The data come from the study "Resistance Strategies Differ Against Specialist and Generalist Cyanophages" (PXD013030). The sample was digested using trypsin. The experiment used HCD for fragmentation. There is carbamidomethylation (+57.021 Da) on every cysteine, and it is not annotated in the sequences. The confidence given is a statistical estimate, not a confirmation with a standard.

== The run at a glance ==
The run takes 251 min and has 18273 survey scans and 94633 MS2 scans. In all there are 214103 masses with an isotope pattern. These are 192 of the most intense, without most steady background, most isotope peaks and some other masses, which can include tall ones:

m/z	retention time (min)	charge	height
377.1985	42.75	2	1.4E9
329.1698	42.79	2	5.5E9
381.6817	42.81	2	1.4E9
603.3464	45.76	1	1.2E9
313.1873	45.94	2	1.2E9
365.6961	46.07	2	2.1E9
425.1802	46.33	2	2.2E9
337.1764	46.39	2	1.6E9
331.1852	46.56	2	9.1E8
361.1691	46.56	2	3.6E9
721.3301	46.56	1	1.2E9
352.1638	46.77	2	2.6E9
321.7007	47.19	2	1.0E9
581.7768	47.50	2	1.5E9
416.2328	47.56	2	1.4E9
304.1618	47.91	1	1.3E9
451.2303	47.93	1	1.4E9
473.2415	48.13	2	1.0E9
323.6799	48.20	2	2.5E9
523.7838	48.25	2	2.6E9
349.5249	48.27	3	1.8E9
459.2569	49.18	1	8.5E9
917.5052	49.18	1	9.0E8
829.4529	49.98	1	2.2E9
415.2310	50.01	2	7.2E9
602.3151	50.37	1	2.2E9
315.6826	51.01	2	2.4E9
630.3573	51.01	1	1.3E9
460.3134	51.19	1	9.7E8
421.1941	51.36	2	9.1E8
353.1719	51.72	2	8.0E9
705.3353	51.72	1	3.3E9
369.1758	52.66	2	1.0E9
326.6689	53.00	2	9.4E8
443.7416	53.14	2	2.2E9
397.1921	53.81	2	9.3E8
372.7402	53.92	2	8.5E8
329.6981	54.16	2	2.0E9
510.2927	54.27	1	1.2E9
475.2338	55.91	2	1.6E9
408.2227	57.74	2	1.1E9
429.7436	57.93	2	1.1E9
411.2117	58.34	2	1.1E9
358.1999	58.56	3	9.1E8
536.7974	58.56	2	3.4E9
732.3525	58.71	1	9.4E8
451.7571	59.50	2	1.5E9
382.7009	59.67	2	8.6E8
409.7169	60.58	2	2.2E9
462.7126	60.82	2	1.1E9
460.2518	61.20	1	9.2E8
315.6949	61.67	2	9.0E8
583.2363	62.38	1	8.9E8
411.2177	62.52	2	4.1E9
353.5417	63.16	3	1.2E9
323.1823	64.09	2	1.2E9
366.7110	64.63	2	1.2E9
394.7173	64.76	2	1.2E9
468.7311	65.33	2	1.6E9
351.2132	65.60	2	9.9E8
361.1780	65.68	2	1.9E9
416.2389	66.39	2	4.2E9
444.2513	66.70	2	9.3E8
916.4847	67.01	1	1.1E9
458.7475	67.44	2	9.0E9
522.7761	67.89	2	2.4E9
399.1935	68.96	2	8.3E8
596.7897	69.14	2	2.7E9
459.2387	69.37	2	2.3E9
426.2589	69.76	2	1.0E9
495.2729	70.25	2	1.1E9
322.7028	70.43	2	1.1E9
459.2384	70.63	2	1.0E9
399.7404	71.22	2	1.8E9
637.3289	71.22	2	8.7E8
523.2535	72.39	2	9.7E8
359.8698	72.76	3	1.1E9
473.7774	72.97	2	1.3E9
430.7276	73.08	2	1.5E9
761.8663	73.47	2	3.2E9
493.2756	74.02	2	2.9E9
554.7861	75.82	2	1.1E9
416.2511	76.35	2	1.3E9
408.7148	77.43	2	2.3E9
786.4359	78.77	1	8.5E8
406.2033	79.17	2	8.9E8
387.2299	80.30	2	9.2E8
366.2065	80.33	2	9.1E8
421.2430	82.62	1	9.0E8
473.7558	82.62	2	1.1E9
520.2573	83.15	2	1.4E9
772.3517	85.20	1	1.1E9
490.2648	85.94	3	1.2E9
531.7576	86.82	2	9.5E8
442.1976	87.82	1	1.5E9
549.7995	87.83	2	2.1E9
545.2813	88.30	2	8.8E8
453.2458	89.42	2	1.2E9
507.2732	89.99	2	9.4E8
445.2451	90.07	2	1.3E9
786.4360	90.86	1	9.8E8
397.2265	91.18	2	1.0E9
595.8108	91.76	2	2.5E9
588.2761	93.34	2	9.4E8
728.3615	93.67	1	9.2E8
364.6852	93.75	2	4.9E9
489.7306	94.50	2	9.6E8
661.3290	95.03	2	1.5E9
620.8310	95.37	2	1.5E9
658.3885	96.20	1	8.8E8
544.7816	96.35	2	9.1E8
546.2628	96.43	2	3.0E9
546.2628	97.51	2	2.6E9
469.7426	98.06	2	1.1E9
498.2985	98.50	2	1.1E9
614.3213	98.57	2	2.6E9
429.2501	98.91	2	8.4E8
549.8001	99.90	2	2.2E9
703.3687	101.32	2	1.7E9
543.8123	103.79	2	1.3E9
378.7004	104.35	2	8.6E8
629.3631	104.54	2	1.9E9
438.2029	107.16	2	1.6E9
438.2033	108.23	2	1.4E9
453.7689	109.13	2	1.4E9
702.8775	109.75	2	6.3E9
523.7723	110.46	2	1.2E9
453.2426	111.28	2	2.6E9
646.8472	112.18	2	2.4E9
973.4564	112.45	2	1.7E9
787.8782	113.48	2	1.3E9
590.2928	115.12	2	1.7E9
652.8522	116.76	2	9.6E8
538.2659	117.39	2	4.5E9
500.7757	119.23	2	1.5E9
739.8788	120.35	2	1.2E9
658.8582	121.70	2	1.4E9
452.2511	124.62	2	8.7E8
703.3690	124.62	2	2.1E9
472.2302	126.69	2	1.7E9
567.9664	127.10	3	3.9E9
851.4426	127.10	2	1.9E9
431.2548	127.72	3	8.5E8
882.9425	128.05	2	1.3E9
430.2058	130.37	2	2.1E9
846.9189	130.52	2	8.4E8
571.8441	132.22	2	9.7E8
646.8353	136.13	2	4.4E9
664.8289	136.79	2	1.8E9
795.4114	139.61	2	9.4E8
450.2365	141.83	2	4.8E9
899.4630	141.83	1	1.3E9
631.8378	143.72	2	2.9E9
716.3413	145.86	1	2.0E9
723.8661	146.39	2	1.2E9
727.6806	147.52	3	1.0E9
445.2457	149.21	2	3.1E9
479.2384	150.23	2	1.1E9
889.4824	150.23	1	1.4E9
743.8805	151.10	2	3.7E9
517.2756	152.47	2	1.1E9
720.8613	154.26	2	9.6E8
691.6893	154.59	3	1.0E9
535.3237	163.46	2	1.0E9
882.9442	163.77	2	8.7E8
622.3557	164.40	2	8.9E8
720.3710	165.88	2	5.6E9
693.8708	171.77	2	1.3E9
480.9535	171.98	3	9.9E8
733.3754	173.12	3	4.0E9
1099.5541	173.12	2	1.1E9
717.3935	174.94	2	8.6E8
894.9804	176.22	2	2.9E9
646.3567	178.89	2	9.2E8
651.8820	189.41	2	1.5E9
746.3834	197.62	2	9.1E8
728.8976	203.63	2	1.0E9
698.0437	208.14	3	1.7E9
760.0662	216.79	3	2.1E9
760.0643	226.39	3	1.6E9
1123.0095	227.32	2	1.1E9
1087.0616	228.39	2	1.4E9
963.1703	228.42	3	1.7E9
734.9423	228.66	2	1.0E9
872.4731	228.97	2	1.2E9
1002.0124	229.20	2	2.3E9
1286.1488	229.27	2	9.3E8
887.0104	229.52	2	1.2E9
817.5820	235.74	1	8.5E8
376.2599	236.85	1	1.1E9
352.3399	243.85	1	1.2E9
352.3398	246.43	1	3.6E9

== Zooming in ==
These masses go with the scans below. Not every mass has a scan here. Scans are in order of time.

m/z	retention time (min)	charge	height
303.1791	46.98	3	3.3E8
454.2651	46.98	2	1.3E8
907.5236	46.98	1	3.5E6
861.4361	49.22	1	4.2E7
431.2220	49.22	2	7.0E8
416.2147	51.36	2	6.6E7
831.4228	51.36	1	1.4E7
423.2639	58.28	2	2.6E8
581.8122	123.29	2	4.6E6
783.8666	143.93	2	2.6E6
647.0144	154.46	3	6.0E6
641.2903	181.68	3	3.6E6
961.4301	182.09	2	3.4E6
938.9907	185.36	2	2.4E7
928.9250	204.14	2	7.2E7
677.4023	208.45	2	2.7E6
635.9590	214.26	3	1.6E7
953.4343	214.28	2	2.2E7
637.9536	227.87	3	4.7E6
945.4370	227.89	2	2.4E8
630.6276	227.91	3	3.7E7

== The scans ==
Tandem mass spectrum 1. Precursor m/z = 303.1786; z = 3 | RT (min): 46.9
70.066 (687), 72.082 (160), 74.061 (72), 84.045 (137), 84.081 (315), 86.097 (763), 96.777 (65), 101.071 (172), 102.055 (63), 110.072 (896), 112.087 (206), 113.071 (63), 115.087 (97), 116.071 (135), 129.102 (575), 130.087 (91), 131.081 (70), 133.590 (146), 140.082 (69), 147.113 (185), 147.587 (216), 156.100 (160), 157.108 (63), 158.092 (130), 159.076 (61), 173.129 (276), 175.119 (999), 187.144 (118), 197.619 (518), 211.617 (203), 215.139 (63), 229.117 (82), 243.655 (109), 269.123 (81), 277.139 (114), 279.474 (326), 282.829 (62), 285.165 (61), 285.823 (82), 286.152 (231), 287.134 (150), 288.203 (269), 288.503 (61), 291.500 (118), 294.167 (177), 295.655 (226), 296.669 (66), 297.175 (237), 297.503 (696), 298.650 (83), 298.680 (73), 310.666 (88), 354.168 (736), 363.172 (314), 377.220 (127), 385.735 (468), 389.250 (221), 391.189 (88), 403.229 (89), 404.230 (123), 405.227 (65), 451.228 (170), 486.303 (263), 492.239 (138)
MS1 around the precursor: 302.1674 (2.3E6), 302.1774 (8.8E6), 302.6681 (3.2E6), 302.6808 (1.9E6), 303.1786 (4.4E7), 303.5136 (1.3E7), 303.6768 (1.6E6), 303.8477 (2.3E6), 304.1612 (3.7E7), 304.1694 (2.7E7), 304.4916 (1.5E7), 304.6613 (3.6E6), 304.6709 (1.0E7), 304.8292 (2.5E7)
What each peak is: y1 +R = 175.119, y2 +I = 288.203, y3 +T = 389.250, y4 +P = 486.303, y4++ = 243.655, y6++ +RQ = 385.735, b2 +HR = 294.167, b2++ = 147.587, b3++ +Q = 211.617, b5++ +PT = 310.666, y1-H2O = 157.108, y1-NH3 = 158.092, y5-H2O++ = 298.680, y6-NH3++ = 377.220, b2-NH3 = 277.139, p-H2O+++ = 297.175, p-NH3+++ = 297.503, TI-CO internal = 187.144, TI internal = 215.139, RQ internal = 285.165, Imm-P = 70.066, Imm-T = 74.061, Imm-Q-NH3 = 84.045, Imm-L/I = 86.097, Imm-Q = 101.071, Imm-H = 110.072, Imm-R-NH3 = 112.087
Putative peptide: HRQPTIR
Posterior probability: 99%
Not ruled out: none in contention

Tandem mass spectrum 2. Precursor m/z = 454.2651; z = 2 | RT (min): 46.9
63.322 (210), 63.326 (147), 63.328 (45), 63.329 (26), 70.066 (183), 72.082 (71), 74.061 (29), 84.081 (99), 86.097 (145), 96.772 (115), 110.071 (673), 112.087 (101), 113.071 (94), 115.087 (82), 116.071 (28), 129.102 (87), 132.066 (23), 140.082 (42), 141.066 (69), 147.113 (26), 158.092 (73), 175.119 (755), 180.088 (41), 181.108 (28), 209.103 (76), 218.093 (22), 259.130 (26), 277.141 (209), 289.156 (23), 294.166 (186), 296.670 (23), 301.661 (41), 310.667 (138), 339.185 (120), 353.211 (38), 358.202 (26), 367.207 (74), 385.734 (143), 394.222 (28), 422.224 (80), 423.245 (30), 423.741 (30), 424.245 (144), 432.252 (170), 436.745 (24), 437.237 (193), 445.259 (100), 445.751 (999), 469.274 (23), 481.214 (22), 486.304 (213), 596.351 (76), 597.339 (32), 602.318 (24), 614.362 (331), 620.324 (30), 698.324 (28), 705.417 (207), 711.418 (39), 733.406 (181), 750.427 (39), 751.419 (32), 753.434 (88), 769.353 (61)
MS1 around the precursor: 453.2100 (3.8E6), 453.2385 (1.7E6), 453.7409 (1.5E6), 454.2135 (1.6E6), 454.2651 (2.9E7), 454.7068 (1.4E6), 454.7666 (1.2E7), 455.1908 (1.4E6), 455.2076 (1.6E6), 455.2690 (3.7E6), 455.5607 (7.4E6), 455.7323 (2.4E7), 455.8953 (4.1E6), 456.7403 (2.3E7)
The same neutral mass as scan 1, in a different charge state and at about the same time. Shared peaks include that scan's b2, b5++, y1, y4 and y6++.
What each peak is: y1 +R = 175.119, y4 +PTI = 486.304, y5 +Q = 614.362, y6++ +R = 385.734, b2 +HR = 294.166, b3 +Q = 422.224, b5 +PT = 620.324, b5++ = 310.667, b6 +I = 733.406, b6++ = 367.207, y1-NH3 = 158.092, y4-NH3 = 469.274, y5-H2O = 596.351, y5-NH3 = 597.339, y6-NH3 = 753.434, b2-NH3 = 277.141, b5-H2O = 602.318, b5-H2O++ = 301.661, b6-H2O++ = 358.202, a6 = 705.417, p-H2O++ = 445.259, p-NH3++ = 445.751, Imm-P = 70.066, Imm-T = 74.061, Imm-L/I = 86.097, Imm-H = 110.071, Imm-R-NH3 = 112.087
Putative peptide: HRQPTIR
Posterior probability: 98%
Not ruled out: none in contention

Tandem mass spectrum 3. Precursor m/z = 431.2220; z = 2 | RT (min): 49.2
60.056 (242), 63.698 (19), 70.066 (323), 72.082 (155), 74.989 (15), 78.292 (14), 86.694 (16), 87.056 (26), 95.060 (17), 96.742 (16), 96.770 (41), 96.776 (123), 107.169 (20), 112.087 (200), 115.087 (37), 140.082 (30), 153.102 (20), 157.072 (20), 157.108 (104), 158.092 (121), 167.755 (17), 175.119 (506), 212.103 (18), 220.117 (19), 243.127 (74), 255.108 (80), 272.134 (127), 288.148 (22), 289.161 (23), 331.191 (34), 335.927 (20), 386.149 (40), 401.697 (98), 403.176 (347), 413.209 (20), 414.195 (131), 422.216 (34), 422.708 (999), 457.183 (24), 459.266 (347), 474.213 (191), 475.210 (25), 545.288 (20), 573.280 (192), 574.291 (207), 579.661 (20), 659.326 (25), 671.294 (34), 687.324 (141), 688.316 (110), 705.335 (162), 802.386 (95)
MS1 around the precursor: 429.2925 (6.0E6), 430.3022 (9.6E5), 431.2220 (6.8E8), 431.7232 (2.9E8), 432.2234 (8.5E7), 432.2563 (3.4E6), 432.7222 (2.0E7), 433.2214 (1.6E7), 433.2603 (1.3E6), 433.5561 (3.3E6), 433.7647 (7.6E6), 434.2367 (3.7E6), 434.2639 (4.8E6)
What each peak is: y1 +R = 175.119, y2 +N = 289.161, y4 +AV = 459.266, y5 +D = 574.291, y6 +M = 705.335, b2 +RM = 288.148, b3 +D = 403.176, b4 +A = 474.213, b5 +V = 573.280, b6 +N = 687.324, y1-H2O = 157.108, y1-NH3 = 158.092, y2-NH3 = 272.134, b3-NH3 = 386.149, b4-NH3 = 457.183, a5 = 545.288, a6 = 659.326, p-H2O++ = 422.216, p-NH3++ = 422.708, Imm-V = 72.082, Imm-N = 87.056, Imm-R-NH3 = 112.087
Putative peptide: RMDAVNR
Posterior probability: 99%
Not ruled out: none in contention

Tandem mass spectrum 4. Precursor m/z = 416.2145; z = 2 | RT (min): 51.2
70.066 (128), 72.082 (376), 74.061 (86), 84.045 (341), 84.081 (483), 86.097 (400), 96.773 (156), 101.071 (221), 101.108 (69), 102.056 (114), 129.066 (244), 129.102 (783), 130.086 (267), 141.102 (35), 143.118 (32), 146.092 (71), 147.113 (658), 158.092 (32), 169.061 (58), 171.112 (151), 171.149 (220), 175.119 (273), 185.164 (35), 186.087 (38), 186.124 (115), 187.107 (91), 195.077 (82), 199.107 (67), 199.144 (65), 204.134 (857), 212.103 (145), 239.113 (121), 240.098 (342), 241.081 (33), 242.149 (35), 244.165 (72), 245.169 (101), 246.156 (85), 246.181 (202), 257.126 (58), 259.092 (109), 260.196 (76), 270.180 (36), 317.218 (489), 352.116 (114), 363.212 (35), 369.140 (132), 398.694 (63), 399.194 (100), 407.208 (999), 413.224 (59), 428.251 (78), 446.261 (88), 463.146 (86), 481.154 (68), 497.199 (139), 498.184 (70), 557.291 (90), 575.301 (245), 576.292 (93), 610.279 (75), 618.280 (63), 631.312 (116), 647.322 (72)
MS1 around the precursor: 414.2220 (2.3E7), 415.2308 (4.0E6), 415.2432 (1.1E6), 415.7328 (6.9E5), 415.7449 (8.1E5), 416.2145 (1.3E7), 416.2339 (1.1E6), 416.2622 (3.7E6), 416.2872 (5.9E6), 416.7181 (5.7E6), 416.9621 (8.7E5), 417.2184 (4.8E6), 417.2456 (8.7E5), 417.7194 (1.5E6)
What each peak is: y1 +K = 147.113, y2 +G = 204.134, y3 +L = 317.218, y4 +E = 446.261, y5 +E = 575.301, b2 +QQ = 257.126, y1-H2O = 129.102, y1-NH3 = 130.086, y2-H2O = 186.124, y2-NH3 = 187.107, y4-H2O = 428.251, y5-H2O = 557.291, b2-H2O = 239.113, b2-NH3 = 240.098, b3-NH3 = 369.140, b4-H2O = 497.199, b4-NH3 = 498.184, b5-H2O = 610.279, a1 = 101.071, p-H2O++ = 407.208, LG-CO internal = 143.118, LG internal = 171.112, EE-H2O internal = 241.081, EE internal = 259.092, Imm-E-H2O = 84.045, Imm-K-NH3 = 84.081, Imm-L/I = 86.097, Imm-K = 101.108, Imm-E = 102.056
Putative peptide: QQEELGK
Posterior probability: 99%
Not ruled out: none in contention

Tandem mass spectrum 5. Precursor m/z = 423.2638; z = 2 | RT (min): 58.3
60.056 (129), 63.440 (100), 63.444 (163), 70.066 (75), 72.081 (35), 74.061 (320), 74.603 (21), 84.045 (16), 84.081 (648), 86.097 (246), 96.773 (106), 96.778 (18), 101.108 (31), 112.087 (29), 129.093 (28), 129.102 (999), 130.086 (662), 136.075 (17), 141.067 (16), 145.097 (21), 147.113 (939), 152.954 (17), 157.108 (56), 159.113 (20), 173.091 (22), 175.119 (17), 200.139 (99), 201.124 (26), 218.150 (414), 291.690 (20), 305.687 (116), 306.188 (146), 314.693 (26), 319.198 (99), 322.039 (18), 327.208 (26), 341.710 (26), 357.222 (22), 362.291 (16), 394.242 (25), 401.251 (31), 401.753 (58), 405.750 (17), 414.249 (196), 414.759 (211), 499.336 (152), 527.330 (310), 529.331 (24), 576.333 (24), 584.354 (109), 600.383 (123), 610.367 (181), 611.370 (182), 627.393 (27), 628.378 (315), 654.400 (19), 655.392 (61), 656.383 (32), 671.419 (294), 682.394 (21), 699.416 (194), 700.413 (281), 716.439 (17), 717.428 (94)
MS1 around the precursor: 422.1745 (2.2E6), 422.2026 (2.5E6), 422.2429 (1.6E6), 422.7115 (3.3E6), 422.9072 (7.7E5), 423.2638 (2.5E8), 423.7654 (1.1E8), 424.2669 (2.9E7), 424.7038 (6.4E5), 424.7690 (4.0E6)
What each peak is: y1 +K = 147.113, y2 +A = 218.150, y3 +T = 319.198, b3 +RVT = 357.222, b4 +G = 414.249, b5 +L = 527.330, b6 +T = 628.378, b6++ = 314.693, b7 +A = 699.416, y1-H2O = 129.102, y1-NH3 = 130.086, y2-H2O = 200.139, y2-NH3 = 201.124, b6-H2O = 610.367, b6-H2O++ = 305.687, b7-NH3 = 682.394, a5 = 499.336, a6 = 600.383, a7 = 671.419, TA-CO internal = 145.097, TA internal = 173.091, Imm-V = 72.081, Imm-T = 74.061, Imm-K-NH3 = 84.081, Imm-L/I = 86.097, Imm-K = 101.108, Imm-R-NH3 = 112.087
Putative peptide: RVTGLTAK
Posterior probability: 80%
Not ruled out: none in contention

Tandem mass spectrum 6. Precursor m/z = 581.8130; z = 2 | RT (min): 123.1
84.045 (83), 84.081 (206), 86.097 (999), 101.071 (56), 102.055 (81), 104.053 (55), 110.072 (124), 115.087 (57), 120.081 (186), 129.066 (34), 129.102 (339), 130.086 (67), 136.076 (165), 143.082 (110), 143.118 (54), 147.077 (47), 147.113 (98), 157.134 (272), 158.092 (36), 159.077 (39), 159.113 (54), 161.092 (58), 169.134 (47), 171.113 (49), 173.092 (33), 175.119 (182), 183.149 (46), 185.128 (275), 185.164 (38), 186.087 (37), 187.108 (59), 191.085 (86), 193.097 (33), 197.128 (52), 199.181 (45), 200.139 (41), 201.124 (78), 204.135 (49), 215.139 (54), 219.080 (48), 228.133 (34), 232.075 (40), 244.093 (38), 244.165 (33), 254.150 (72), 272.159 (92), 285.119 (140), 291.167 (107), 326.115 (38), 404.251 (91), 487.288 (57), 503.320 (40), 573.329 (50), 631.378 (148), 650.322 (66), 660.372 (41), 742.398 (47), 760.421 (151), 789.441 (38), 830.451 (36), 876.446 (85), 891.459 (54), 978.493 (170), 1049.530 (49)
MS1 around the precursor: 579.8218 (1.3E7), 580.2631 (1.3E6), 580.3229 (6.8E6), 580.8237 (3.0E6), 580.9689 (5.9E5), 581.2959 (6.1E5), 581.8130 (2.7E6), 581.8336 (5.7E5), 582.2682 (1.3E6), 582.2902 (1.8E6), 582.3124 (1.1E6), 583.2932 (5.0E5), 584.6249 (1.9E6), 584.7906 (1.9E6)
What each peak is: y1 +K = 147.113, y2 +G = 204.135, y3 +S = 291.167, y4 +L = 404.251, y5 +V = 503.320, y7 +GA = 631.378, y8 +E = 760.421, y9 +M = 891.459, y10 +S = 978.493, y11 +A = 1049.530, b2 +LA = 185.128, b3 +S = 272.159, y1-H2O = 129.102, y1-NH3 = 130.086, y2-NH3 = 187.108, b3-H2O = 254.150, a2 = 157.134, a3 = 244.165, GA-CO internal = 101.071, GA internal = 129.066, AV-CO internal = 143.118, AS internal = 159.077, AV internal = 171.113, SM-CO internal = 191.085, LS internal = 201.124, SM internal = 219.080, GAV internal = 228.133, Imm-E-H2O = 84.045, Imm-K-NH3 = 84.081, Imm-L/I = 86.097, Imm-E = 102.055, Imm-M = 104.053
Putative peptide: LASMEGAVLSGK
Posterior probability: 99%
Not ruled out: none in contention

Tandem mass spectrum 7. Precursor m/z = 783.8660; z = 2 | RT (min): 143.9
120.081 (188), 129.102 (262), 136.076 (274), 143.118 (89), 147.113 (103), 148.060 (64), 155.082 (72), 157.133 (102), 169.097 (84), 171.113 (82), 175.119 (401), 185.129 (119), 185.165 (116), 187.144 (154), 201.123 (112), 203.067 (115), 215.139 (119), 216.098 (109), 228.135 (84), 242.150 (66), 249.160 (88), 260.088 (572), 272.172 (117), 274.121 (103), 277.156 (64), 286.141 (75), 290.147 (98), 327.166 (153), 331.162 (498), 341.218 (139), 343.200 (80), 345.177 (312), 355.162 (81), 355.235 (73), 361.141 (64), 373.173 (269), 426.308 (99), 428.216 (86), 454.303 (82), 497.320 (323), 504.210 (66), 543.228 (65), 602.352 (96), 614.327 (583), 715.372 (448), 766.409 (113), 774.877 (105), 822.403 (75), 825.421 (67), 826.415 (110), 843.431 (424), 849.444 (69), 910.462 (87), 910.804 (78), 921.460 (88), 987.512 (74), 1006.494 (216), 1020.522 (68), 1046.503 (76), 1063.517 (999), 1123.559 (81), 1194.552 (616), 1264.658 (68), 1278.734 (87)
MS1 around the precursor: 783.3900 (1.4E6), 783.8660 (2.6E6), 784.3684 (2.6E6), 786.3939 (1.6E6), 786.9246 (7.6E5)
What each peak is: y1 +R = 175.119, y2 +D = 290.147, y5 +PNI = 614.327, y6 +T = 715.372, y7 +Q = 843.431, y8 +Y = 1006.494, y9 +G = 1063.517, y10 +M = 1194.552, b2 +SD = 203.067, b3 +G = 260.088, b4 +L = 373.173, b5 +M = 504.210, y7-H2O = 825.421, y7-NH3 = 826.415, y9-NH3 = 1046.503, b4-H2O = 355.162, b6-H2O = 543.228, a4 = 345.177, GL-CO internal = 143.118, GL internal = 171.113, NI internal = 228.135, DGL internal = 286.141, QTP internal = 327.166, Imm-Y = 136.076
Putative peptide: SDGLMGYQTPNIDR
Posterior probability: 99%
Not ruled out: none in contention

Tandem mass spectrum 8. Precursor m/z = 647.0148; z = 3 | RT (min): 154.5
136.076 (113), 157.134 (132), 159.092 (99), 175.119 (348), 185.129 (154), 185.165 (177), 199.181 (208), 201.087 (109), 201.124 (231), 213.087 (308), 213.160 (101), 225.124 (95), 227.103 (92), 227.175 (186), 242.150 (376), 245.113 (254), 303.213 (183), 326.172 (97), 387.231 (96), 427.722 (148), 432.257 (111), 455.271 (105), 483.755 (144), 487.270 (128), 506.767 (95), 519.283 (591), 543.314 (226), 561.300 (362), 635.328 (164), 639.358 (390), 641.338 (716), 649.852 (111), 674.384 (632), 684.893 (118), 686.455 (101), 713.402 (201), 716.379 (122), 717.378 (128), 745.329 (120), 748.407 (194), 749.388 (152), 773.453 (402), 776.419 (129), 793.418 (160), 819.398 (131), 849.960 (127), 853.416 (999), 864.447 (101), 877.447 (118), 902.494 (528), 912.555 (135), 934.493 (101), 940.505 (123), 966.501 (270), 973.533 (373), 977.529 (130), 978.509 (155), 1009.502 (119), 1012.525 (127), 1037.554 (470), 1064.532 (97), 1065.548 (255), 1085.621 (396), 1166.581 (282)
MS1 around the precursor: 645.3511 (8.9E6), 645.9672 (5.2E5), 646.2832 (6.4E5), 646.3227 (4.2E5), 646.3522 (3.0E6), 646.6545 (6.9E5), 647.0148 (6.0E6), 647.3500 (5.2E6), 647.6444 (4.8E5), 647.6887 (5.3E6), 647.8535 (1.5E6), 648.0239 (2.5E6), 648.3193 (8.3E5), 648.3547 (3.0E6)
What each peak is: y1 +R = 175.119, y2 +K = 303.213, y3 +E = 432.257, y4 +E = 561.300, y5 +L = 674.384, y6 +V = 773.453, y6++ = 387.231, y7 +E = 902.494, b4 = 455.271, b11 = 1166.581, p-NH3+++ = 641.338
Putative peptide: RGQLGPADLEEVLEEKR
Posterior probability: 99%
Not ruled out: none in contention

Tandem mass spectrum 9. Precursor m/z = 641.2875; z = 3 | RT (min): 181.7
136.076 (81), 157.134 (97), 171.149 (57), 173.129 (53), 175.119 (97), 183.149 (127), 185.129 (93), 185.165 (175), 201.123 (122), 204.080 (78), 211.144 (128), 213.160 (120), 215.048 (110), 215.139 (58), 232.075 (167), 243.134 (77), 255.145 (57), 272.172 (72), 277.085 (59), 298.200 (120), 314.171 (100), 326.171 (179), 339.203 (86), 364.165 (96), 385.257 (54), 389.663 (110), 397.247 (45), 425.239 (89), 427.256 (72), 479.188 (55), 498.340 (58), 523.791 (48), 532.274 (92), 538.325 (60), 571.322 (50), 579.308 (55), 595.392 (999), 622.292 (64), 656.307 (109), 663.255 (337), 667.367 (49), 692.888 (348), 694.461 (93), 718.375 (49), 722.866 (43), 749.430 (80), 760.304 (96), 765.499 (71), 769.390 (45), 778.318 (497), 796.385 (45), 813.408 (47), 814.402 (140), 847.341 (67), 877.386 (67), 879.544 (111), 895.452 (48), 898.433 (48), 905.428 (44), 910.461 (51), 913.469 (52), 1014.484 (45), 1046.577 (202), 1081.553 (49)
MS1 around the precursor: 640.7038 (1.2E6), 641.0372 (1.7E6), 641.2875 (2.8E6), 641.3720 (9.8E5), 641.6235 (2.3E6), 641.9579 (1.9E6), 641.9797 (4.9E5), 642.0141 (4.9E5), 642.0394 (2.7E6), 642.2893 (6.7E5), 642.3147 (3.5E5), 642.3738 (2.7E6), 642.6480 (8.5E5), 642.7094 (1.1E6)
What each peak is: y3 +GCK = 364.165, y4 +D = 479.188, y6 +PW[+15.9949] = 778.318, y6++ = 389.663, y7 +V = 877.386, b2 +AC = 232.075, b6 = 656.307, b7 +L = 769.390, b8 +E = 898.433, y5-H2O = 663.255, y6-H2O = 760.304, a2 = 204.080, PLD internal = 326.171, PLDV internal = 425.239, PLDVL internal = 538.325, PLDVLE internal = 667.367
Putative peptide: ACPLDVLEM[+15.9949]VPW[+15.9949]DGCK
Posterior probability: 65%
Not ruled out: ACPLDVLEM[+15.9949]VP[+15.9949]WDGCK, probability 10%
The site of the modification is ambiguous.

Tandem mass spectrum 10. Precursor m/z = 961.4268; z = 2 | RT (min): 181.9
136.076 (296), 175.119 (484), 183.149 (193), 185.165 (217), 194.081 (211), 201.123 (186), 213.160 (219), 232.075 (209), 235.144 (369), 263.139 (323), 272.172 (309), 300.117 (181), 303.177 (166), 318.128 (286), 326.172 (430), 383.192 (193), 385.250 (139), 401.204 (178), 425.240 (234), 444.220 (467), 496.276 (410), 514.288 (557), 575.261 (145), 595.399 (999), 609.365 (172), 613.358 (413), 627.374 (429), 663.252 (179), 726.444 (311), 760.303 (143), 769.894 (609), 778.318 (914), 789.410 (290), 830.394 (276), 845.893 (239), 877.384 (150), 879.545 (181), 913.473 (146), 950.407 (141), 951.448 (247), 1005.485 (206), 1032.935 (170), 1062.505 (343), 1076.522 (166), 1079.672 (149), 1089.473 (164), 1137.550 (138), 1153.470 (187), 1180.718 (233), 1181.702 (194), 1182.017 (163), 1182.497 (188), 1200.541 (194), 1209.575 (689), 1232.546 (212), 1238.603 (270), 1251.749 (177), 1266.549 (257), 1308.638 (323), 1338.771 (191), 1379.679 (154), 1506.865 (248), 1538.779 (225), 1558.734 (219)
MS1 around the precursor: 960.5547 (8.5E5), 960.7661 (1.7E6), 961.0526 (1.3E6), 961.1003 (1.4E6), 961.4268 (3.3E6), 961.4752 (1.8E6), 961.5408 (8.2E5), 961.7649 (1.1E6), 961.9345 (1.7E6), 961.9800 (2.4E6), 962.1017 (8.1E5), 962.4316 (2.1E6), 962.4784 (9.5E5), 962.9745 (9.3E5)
What each peak is: y6 = 778.318, y7 +V = 877.384, y9 +EM[+15.9949] = 1153.470, y10 +L = 1266.549, y14++ = 845.893, b2 +AC = 232.075, y5-H2O = 663.252, y6-H2O = 760.303, y9-CH4SO = 1089.473
Putative peptide: ACPLDVLEM[+15.9949]VPW[+15.9949]DGCK
Posterior probability: 30%
Not ruled out: ACPLDVLEM[+15.9949]VP[+15.9949]WDGCK, probability 5%
The site of the modification is ambiguous.

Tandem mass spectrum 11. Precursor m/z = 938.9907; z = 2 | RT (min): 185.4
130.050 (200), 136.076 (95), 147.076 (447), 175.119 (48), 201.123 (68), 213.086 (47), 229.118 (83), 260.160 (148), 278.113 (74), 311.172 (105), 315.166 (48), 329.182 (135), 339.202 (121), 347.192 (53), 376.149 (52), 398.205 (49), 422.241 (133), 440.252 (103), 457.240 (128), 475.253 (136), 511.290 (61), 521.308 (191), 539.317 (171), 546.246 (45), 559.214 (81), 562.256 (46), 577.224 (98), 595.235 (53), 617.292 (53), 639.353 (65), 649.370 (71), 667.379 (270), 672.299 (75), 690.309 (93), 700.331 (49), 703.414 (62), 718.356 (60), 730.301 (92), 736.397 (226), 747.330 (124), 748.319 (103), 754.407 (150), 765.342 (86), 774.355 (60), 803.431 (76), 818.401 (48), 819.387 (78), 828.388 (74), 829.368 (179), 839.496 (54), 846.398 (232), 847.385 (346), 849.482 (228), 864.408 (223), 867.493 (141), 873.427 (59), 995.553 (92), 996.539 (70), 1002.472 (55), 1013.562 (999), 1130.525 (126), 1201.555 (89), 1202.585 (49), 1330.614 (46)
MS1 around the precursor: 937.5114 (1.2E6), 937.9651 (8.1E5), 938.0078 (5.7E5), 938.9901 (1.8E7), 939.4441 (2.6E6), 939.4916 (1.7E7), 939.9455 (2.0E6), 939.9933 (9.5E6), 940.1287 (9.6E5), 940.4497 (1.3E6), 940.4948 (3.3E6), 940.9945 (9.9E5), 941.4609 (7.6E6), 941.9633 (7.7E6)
What each peak is: y1 +Q = 147.076, y2 +I = 260.160, y3 +S = 347.192, y4 +Q = 475.253, y8 = 803.431, y10 +PI = 1013.562, b5 = 595.235, b7 +LG = 765.342, b8 +V = 864.408, y1-NH3 = 130.050, y3-H2O = 329.182, y4-H2O = 457.240, y10-H2O = 995.553, y10-NH3 = 996.539, b2-H2O = 213.086, b3-H2O = 376.149, b5-H2O = 577.224, b6-H2O = 690.309, b7-H2O = 747.330, b7-NH3 = 748.319, b8-H2O = 846.398, b8-NH3 = 847.385, SL internal = 201.123, YN internal = 278.113, NSL internal = 315.166, PIGA internal = 339.202, PIGAT internal = 440.252, PIGATV internal = 539.317, Imm-Y = 136.076
Putative peptide: ETYNSLGVPIGATVQSIQ
Posterior probability: 99%
Not ruled out: none in contention

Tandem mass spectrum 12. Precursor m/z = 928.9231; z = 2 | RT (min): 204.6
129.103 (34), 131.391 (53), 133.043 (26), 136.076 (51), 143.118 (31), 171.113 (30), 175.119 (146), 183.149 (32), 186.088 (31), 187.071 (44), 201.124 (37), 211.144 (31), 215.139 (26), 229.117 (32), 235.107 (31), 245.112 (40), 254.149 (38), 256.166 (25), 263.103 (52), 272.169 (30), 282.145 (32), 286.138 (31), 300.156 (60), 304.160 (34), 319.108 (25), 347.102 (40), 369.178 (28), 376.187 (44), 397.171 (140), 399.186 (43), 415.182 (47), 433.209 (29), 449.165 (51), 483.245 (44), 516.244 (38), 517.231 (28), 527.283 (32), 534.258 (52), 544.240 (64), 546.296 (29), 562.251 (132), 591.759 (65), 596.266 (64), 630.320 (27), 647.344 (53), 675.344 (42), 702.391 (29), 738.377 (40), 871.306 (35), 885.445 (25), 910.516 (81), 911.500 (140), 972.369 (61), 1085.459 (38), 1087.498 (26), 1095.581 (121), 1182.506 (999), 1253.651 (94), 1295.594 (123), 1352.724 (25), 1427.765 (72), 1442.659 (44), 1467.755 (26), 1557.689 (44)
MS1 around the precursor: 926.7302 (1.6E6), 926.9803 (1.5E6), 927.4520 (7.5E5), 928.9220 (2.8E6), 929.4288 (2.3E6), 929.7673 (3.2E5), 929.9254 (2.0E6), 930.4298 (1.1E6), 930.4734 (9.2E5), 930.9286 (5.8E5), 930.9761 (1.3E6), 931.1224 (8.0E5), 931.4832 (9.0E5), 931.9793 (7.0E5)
What each peak is: y1 +R = 175.119, y2 +E = 304.160, y3 +E = 433.209, y4 +Y = 596.266, y7 +TCD = 972.369, y8 +L = 1085.459, y9 +P = 1182.506, y9++ = 591.759, y10 +L = 1295.594, y11 +F = 1442.659, y12 +D = 1557.689, b2 +EG = 187.071, b3 +I = 300.156, b4 +D = 415.182, b5 +F = 562.251, b3-H2O = 282.145, b4-H2O = 397.171, b5-H2O = 544.240, a5 = 534.258, GI-CO internal = 143.118, GI internal = 171.113, LP-CO internal = 183.149, ID-CO internal = 201.124, LP internal = 211.144, LT internal = 215.139, ID internal = 229.117, DF-CO internal = 235.107, DF internal = 263.103, GID internal = 286.138, IDF internal = 376.187, Imm-C(cam) = 133.043, Imm-Y = 136.076
Putative peptide: EGIDFLPLTCDYEER
Posterior probability: 99%
Not ruled out: none in contention

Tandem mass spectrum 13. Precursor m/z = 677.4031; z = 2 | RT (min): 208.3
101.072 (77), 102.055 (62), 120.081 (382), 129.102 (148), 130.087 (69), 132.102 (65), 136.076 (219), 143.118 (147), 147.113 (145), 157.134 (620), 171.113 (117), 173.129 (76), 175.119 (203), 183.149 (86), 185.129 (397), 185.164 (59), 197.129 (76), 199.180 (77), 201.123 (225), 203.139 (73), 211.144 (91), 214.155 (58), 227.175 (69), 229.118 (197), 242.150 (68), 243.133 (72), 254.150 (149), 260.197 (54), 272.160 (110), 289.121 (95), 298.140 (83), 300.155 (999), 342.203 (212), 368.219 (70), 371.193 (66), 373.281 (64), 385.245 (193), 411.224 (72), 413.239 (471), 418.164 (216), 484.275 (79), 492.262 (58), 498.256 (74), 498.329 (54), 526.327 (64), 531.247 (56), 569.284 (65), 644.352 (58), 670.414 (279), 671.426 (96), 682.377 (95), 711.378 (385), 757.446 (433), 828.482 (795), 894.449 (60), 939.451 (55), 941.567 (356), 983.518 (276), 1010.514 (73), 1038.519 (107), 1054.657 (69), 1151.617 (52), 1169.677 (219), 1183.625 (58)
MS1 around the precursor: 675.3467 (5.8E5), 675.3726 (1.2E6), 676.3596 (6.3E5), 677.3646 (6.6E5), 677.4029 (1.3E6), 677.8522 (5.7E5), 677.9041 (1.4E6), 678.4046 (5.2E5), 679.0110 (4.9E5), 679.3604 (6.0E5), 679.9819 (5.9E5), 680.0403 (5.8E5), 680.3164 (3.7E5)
What each peak is: y1 +K = 147.113, y2 +L = 260.197, y3 +L = 373.281, y6 +PAE = 670.414, y7 +S = 757.446, y8 +A = 828.482, y9 +L = 941.567, y10 +L = 1054.657, y11 +D = 1169.677, b2 +AI = 185.129, b3 +D = 300.155, b4 +L = 413.239, b5 +L = 526.327, y1-H2O = 129.102, y1-NH3 = 130.087, a2 = 157.134, a3 = 272.160, a4 = 385.245, a5 = 498.329, LL-CO internal = 199.180, ID-CO internal = 201.123, LL internal = 227.175, ID internal = 229.118, EL internal = 243.133, PAE internal = 298.140, IDL internal = 342.203, PAEL internal = 411.224, Imm-E = 102.055
Putative peptide: AIDLLASPAELLK
Posterior probability: 99%
Not ruled out: none in contention

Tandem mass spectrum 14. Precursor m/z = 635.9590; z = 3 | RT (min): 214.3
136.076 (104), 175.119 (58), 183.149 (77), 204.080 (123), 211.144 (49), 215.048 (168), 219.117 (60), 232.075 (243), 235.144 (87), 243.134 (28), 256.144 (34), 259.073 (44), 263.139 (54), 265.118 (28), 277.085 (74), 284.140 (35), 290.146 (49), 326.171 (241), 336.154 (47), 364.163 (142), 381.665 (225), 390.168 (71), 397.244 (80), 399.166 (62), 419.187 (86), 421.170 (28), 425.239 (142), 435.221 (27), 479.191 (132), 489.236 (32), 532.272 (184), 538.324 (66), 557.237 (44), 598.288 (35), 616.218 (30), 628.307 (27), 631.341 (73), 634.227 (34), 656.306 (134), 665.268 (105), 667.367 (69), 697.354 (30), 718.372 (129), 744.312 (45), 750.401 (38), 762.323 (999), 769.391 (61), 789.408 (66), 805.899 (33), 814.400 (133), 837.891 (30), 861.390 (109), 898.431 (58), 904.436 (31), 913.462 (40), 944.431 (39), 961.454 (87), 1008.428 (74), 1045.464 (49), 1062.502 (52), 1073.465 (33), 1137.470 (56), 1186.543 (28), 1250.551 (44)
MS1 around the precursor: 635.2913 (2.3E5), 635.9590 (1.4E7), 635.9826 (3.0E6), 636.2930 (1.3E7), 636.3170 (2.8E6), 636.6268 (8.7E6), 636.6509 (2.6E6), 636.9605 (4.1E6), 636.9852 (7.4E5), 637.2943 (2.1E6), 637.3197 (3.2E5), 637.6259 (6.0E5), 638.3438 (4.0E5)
What each peak is: y3 +GCK = 364.163, y4 +D = 479.191, y5 +W = 665.268, y6 +P = 762.323, y6++ = 381.665, y7 +V = 861.390, y8 +M[+15.9949] = 1008.428, y9 +E = 1137.470, y10 +L = 1250.551, y14++ = 837.891, b2 +AC = 232.075, b5 +PLD = 557.237, b6 +V = 656.306, b7 +L = 769.391, b8 +E = 898.431, b9 +M[+15.9949] = 1045.464, y6-H2O = 744.312, y8-CH4SO = 944.431, y9-CH4SO = 1073.465, y14-CH4SO++ = 805.899, a2 = 204.080, a6 = 628.307, PL-CO internal = 183.149, PL internal = 211.144, LE internal = 243.134, PW-CO internal = 256.144, EM[+15.9949]-H2O internal = 259.073, EM[+15.9949] internal = 277.085, PW internal = 284.140, PLD internal = 326.171, LEM[+15.9949] internal = 390.168, PWD internal = 399.166, PLDV internal = 425.239, VLEM[+15.9949] internal = 489.236, PLDVL internal = 538.324, PWDGC internal = 616.218, PLDVLE internal = 667.367
Putative peptide: ACPLDVLEM[+15.9949]VPWDGCK
Posterior probability: 99%
Not ruled out: none in contention

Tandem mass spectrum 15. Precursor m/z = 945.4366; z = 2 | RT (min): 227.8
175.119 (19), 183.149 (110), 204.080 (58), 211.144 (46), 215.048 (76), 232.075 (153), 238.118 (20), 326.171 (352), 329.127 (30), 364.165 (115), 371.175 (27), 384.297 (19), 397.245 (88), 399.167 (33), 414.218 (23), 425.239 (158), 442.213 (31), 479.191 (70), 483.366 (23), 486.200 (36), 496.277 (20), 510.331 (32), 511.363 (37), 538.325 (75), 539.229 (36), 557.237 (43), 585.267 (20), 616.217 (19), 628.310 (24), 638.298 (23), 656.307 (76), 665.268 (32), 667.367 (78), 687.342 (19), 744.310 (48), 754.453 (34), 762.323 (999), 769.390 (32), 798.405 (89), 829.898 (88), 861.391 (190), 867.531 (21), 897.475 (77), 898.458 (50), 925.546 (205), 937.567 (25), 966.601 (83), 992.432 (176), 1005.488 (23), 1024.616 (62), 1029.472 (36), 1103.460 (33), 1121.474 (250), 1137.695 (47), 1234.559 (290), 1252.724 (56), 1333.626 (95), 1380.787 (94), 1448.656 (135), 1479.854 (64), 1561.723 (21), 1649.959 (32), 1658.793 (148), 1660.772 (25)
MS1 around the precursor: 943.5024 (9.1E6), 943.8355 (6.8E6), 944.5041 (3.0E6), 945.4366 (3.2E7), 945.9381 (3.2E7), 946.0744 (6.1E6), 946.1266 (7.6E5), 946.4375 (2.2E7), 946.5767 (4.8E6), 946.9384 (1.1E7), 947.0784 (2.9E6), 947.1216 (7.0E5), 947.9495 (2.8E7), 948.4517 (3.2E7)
Against scan 14, this peptide measures about 16.00 Da lighter. Shared peaks include scan 14's b5, b6, b7, y3, y4, y5, y6 and y7. Moved by the same mass, divided by the ion's charge: that scan's b9 to 1029.472, y8 to 992.432, y9 to 1121.474, y10 to 1234.559, y14++ to 829.898.
What each peak is: y3 +GCK = 364.165, y4 +D = 479.191, y5 +W = 665.268, y6 +P = 762.323, y7 +V = 861.391, y8 +M = 992.432, y9 +E = 1121.474, y10 +L = 1234.559, y11 +V = 1333.626, y12 +D = 1448.656, y14 +PL = 1658.793, y14++ = 829.898, b2 +AC = 232.075, b3 +P = 329.127, b4 +L = 442.213, b5 +D = 557.237, b6 +V = 656.307, b7 +L = 769.390, b9 +EM = 1029.472, y6-H2O = 744.310, y9-H2O = 1103.460, b5-H2O = 539.229, b6-H2O = 638.298, a2 = 204.080, a4 = 414.218, a6 = 628.310, PL-CO internal = 183.149, PL internal = 211.144, PLD internal = 326.171, CPL internal = 371.175, PWD internal = 399.167, PLDV internal = 425.239, CPLD internal = 486.200, PLDVL internal = 538.325, PWDGC internal = 616.217, PLDVLE internal = 667.367
Putative peptide: ACPLDVLEMVPWDGCK
Posterior probability: 99%
Not ruled out: none in contention

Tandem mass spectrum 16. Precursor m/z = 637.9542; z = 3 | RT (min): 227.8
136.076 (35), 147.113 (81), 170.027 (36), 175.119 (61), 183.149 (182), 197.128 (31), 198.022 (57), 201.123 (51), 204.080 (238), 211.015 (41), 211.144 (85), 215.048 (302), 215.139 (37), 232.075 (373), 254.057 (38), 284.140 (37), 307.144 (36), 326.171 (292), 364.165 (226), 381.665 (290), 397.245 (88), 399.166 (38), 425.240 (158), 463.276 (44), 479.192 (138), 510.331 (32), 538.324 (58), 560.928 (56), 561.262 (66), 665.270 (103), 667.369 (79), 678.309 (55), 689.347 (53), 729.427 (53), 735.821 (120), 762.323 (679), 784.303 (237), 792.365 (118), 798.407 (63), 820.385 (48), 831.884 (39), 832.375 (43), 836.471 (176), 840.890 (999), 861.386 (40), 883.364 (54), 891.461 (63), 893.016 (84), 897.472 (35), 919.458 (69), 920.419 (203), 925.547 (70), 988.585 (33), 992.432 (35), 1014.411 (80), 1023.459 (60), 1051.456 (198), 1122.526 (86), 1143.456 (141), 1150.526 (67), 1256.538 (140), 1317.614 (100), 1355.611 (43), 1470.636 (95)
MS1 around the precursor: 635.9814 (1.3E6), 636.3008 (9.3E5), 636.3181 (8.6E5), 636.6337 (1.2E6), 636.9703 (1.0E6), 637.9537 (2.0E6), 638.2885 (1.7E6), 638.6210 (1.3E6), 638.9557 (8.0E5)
Against scan 15, this peptide measures about 21.98 Da heavier. Shared peaks include that scan's b2, y3, y4, y5, y6, y7 and y8. Moved by the same mass: scan 15's b9 to 1051.456, y9 to 1143.456, y10 to 1256.538, y11 to 1355.611, y12 to 1470.636.
What each peak is: y1 +K = 147.113, y2 +C = 307.144, y3 +G = 364.165, y4 +D = 479.192, y5 +W = 665.270, y6 +P = 762.323, y6++ = 381.665, y7 +V = 861.386, y8 +M = 992.432, y9 +E[+21.9819] = 1143.456, y10 +L = 1256.538, y11 +V = 1355.611, y11++ = 678.309, y12 +D = 1470.636, y12++ = 735.821, y13++ +L = 792.365, y14++ +P = 840.890, y14+++ = 560.928, b2 +AC = 232.075, b8 = 920.419, b9 +M = 1051.456, b10 +V = 1150.526, y14-H2O++ = 831.884, y14-NH3++ = 832.375, a2 = 204.080, a9 = 1023.459, a10 = 1122.526, PL-CO internal = 183.149, VP internal = 197.128, PL internal = 211.144, PW internal = 284.140, PLD internal = 326.171, PWD internal = 399.166, PLDV internal = 425.240, PLDVL internal = 538.324, PLDVLE[+21.9819] internal = 689.347, y14+++ M+1 = 561.262
Putative peptide: ACPLDVLEMVPWDGCK plus a sodium ion in place of a proton (+21.982 Da), site not determined
Posterior probability: 90%
Not ruled out: none in contention

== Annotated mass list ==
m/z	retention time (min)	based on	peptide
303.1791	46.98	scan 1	HRQPTIR
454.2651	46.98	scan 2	HRQPTIR
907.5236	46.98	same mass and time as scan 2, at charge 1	HRQPTIR
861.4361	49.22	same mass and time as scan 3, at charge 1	RMDAVNR
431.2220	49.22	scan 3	RMDAVNR
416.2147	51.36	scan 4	QQEELGK
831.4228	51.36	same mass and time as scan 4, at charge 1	QQEELGK
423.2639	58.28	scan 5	RVTGLTAK (uncertain)
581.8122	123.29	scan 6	LASMEGAVLSGK
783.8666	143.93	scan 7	SDGLMGYQTPNIDR
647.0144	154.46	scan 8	RGQLGPADLEEVLEEKR
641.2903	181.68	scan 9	ACPLDVLEM[+15.9949]VPW[+15.9949]DGCK (uncertain)
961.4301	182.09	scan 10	ACPLDVLEM[+15.9949]VPW[+15.9949]DGCK (only a guess)
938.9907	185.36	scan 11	ETYNSLGVPIGATVQSIQ
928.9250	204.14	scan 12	EGIDFLPLTCDYEER
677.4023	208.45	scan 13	AIDLLASPAELLK
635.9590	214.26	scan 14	ACPLDVLEM[+15.9949]VPWDGCK
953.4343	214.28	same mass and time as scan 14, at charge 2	ACPLDVLEM[+15.9949]VPWDGCK
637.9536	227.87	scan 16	ACPLDVLEMVPWDGCK with a sodium ion in place of a proton (+21.982 Da); the site is not settled
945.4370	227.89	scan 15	ACPLDVLEMVPWDGCK
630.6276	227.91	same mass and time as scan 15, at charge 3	ACPLDVLEMVPWDGCK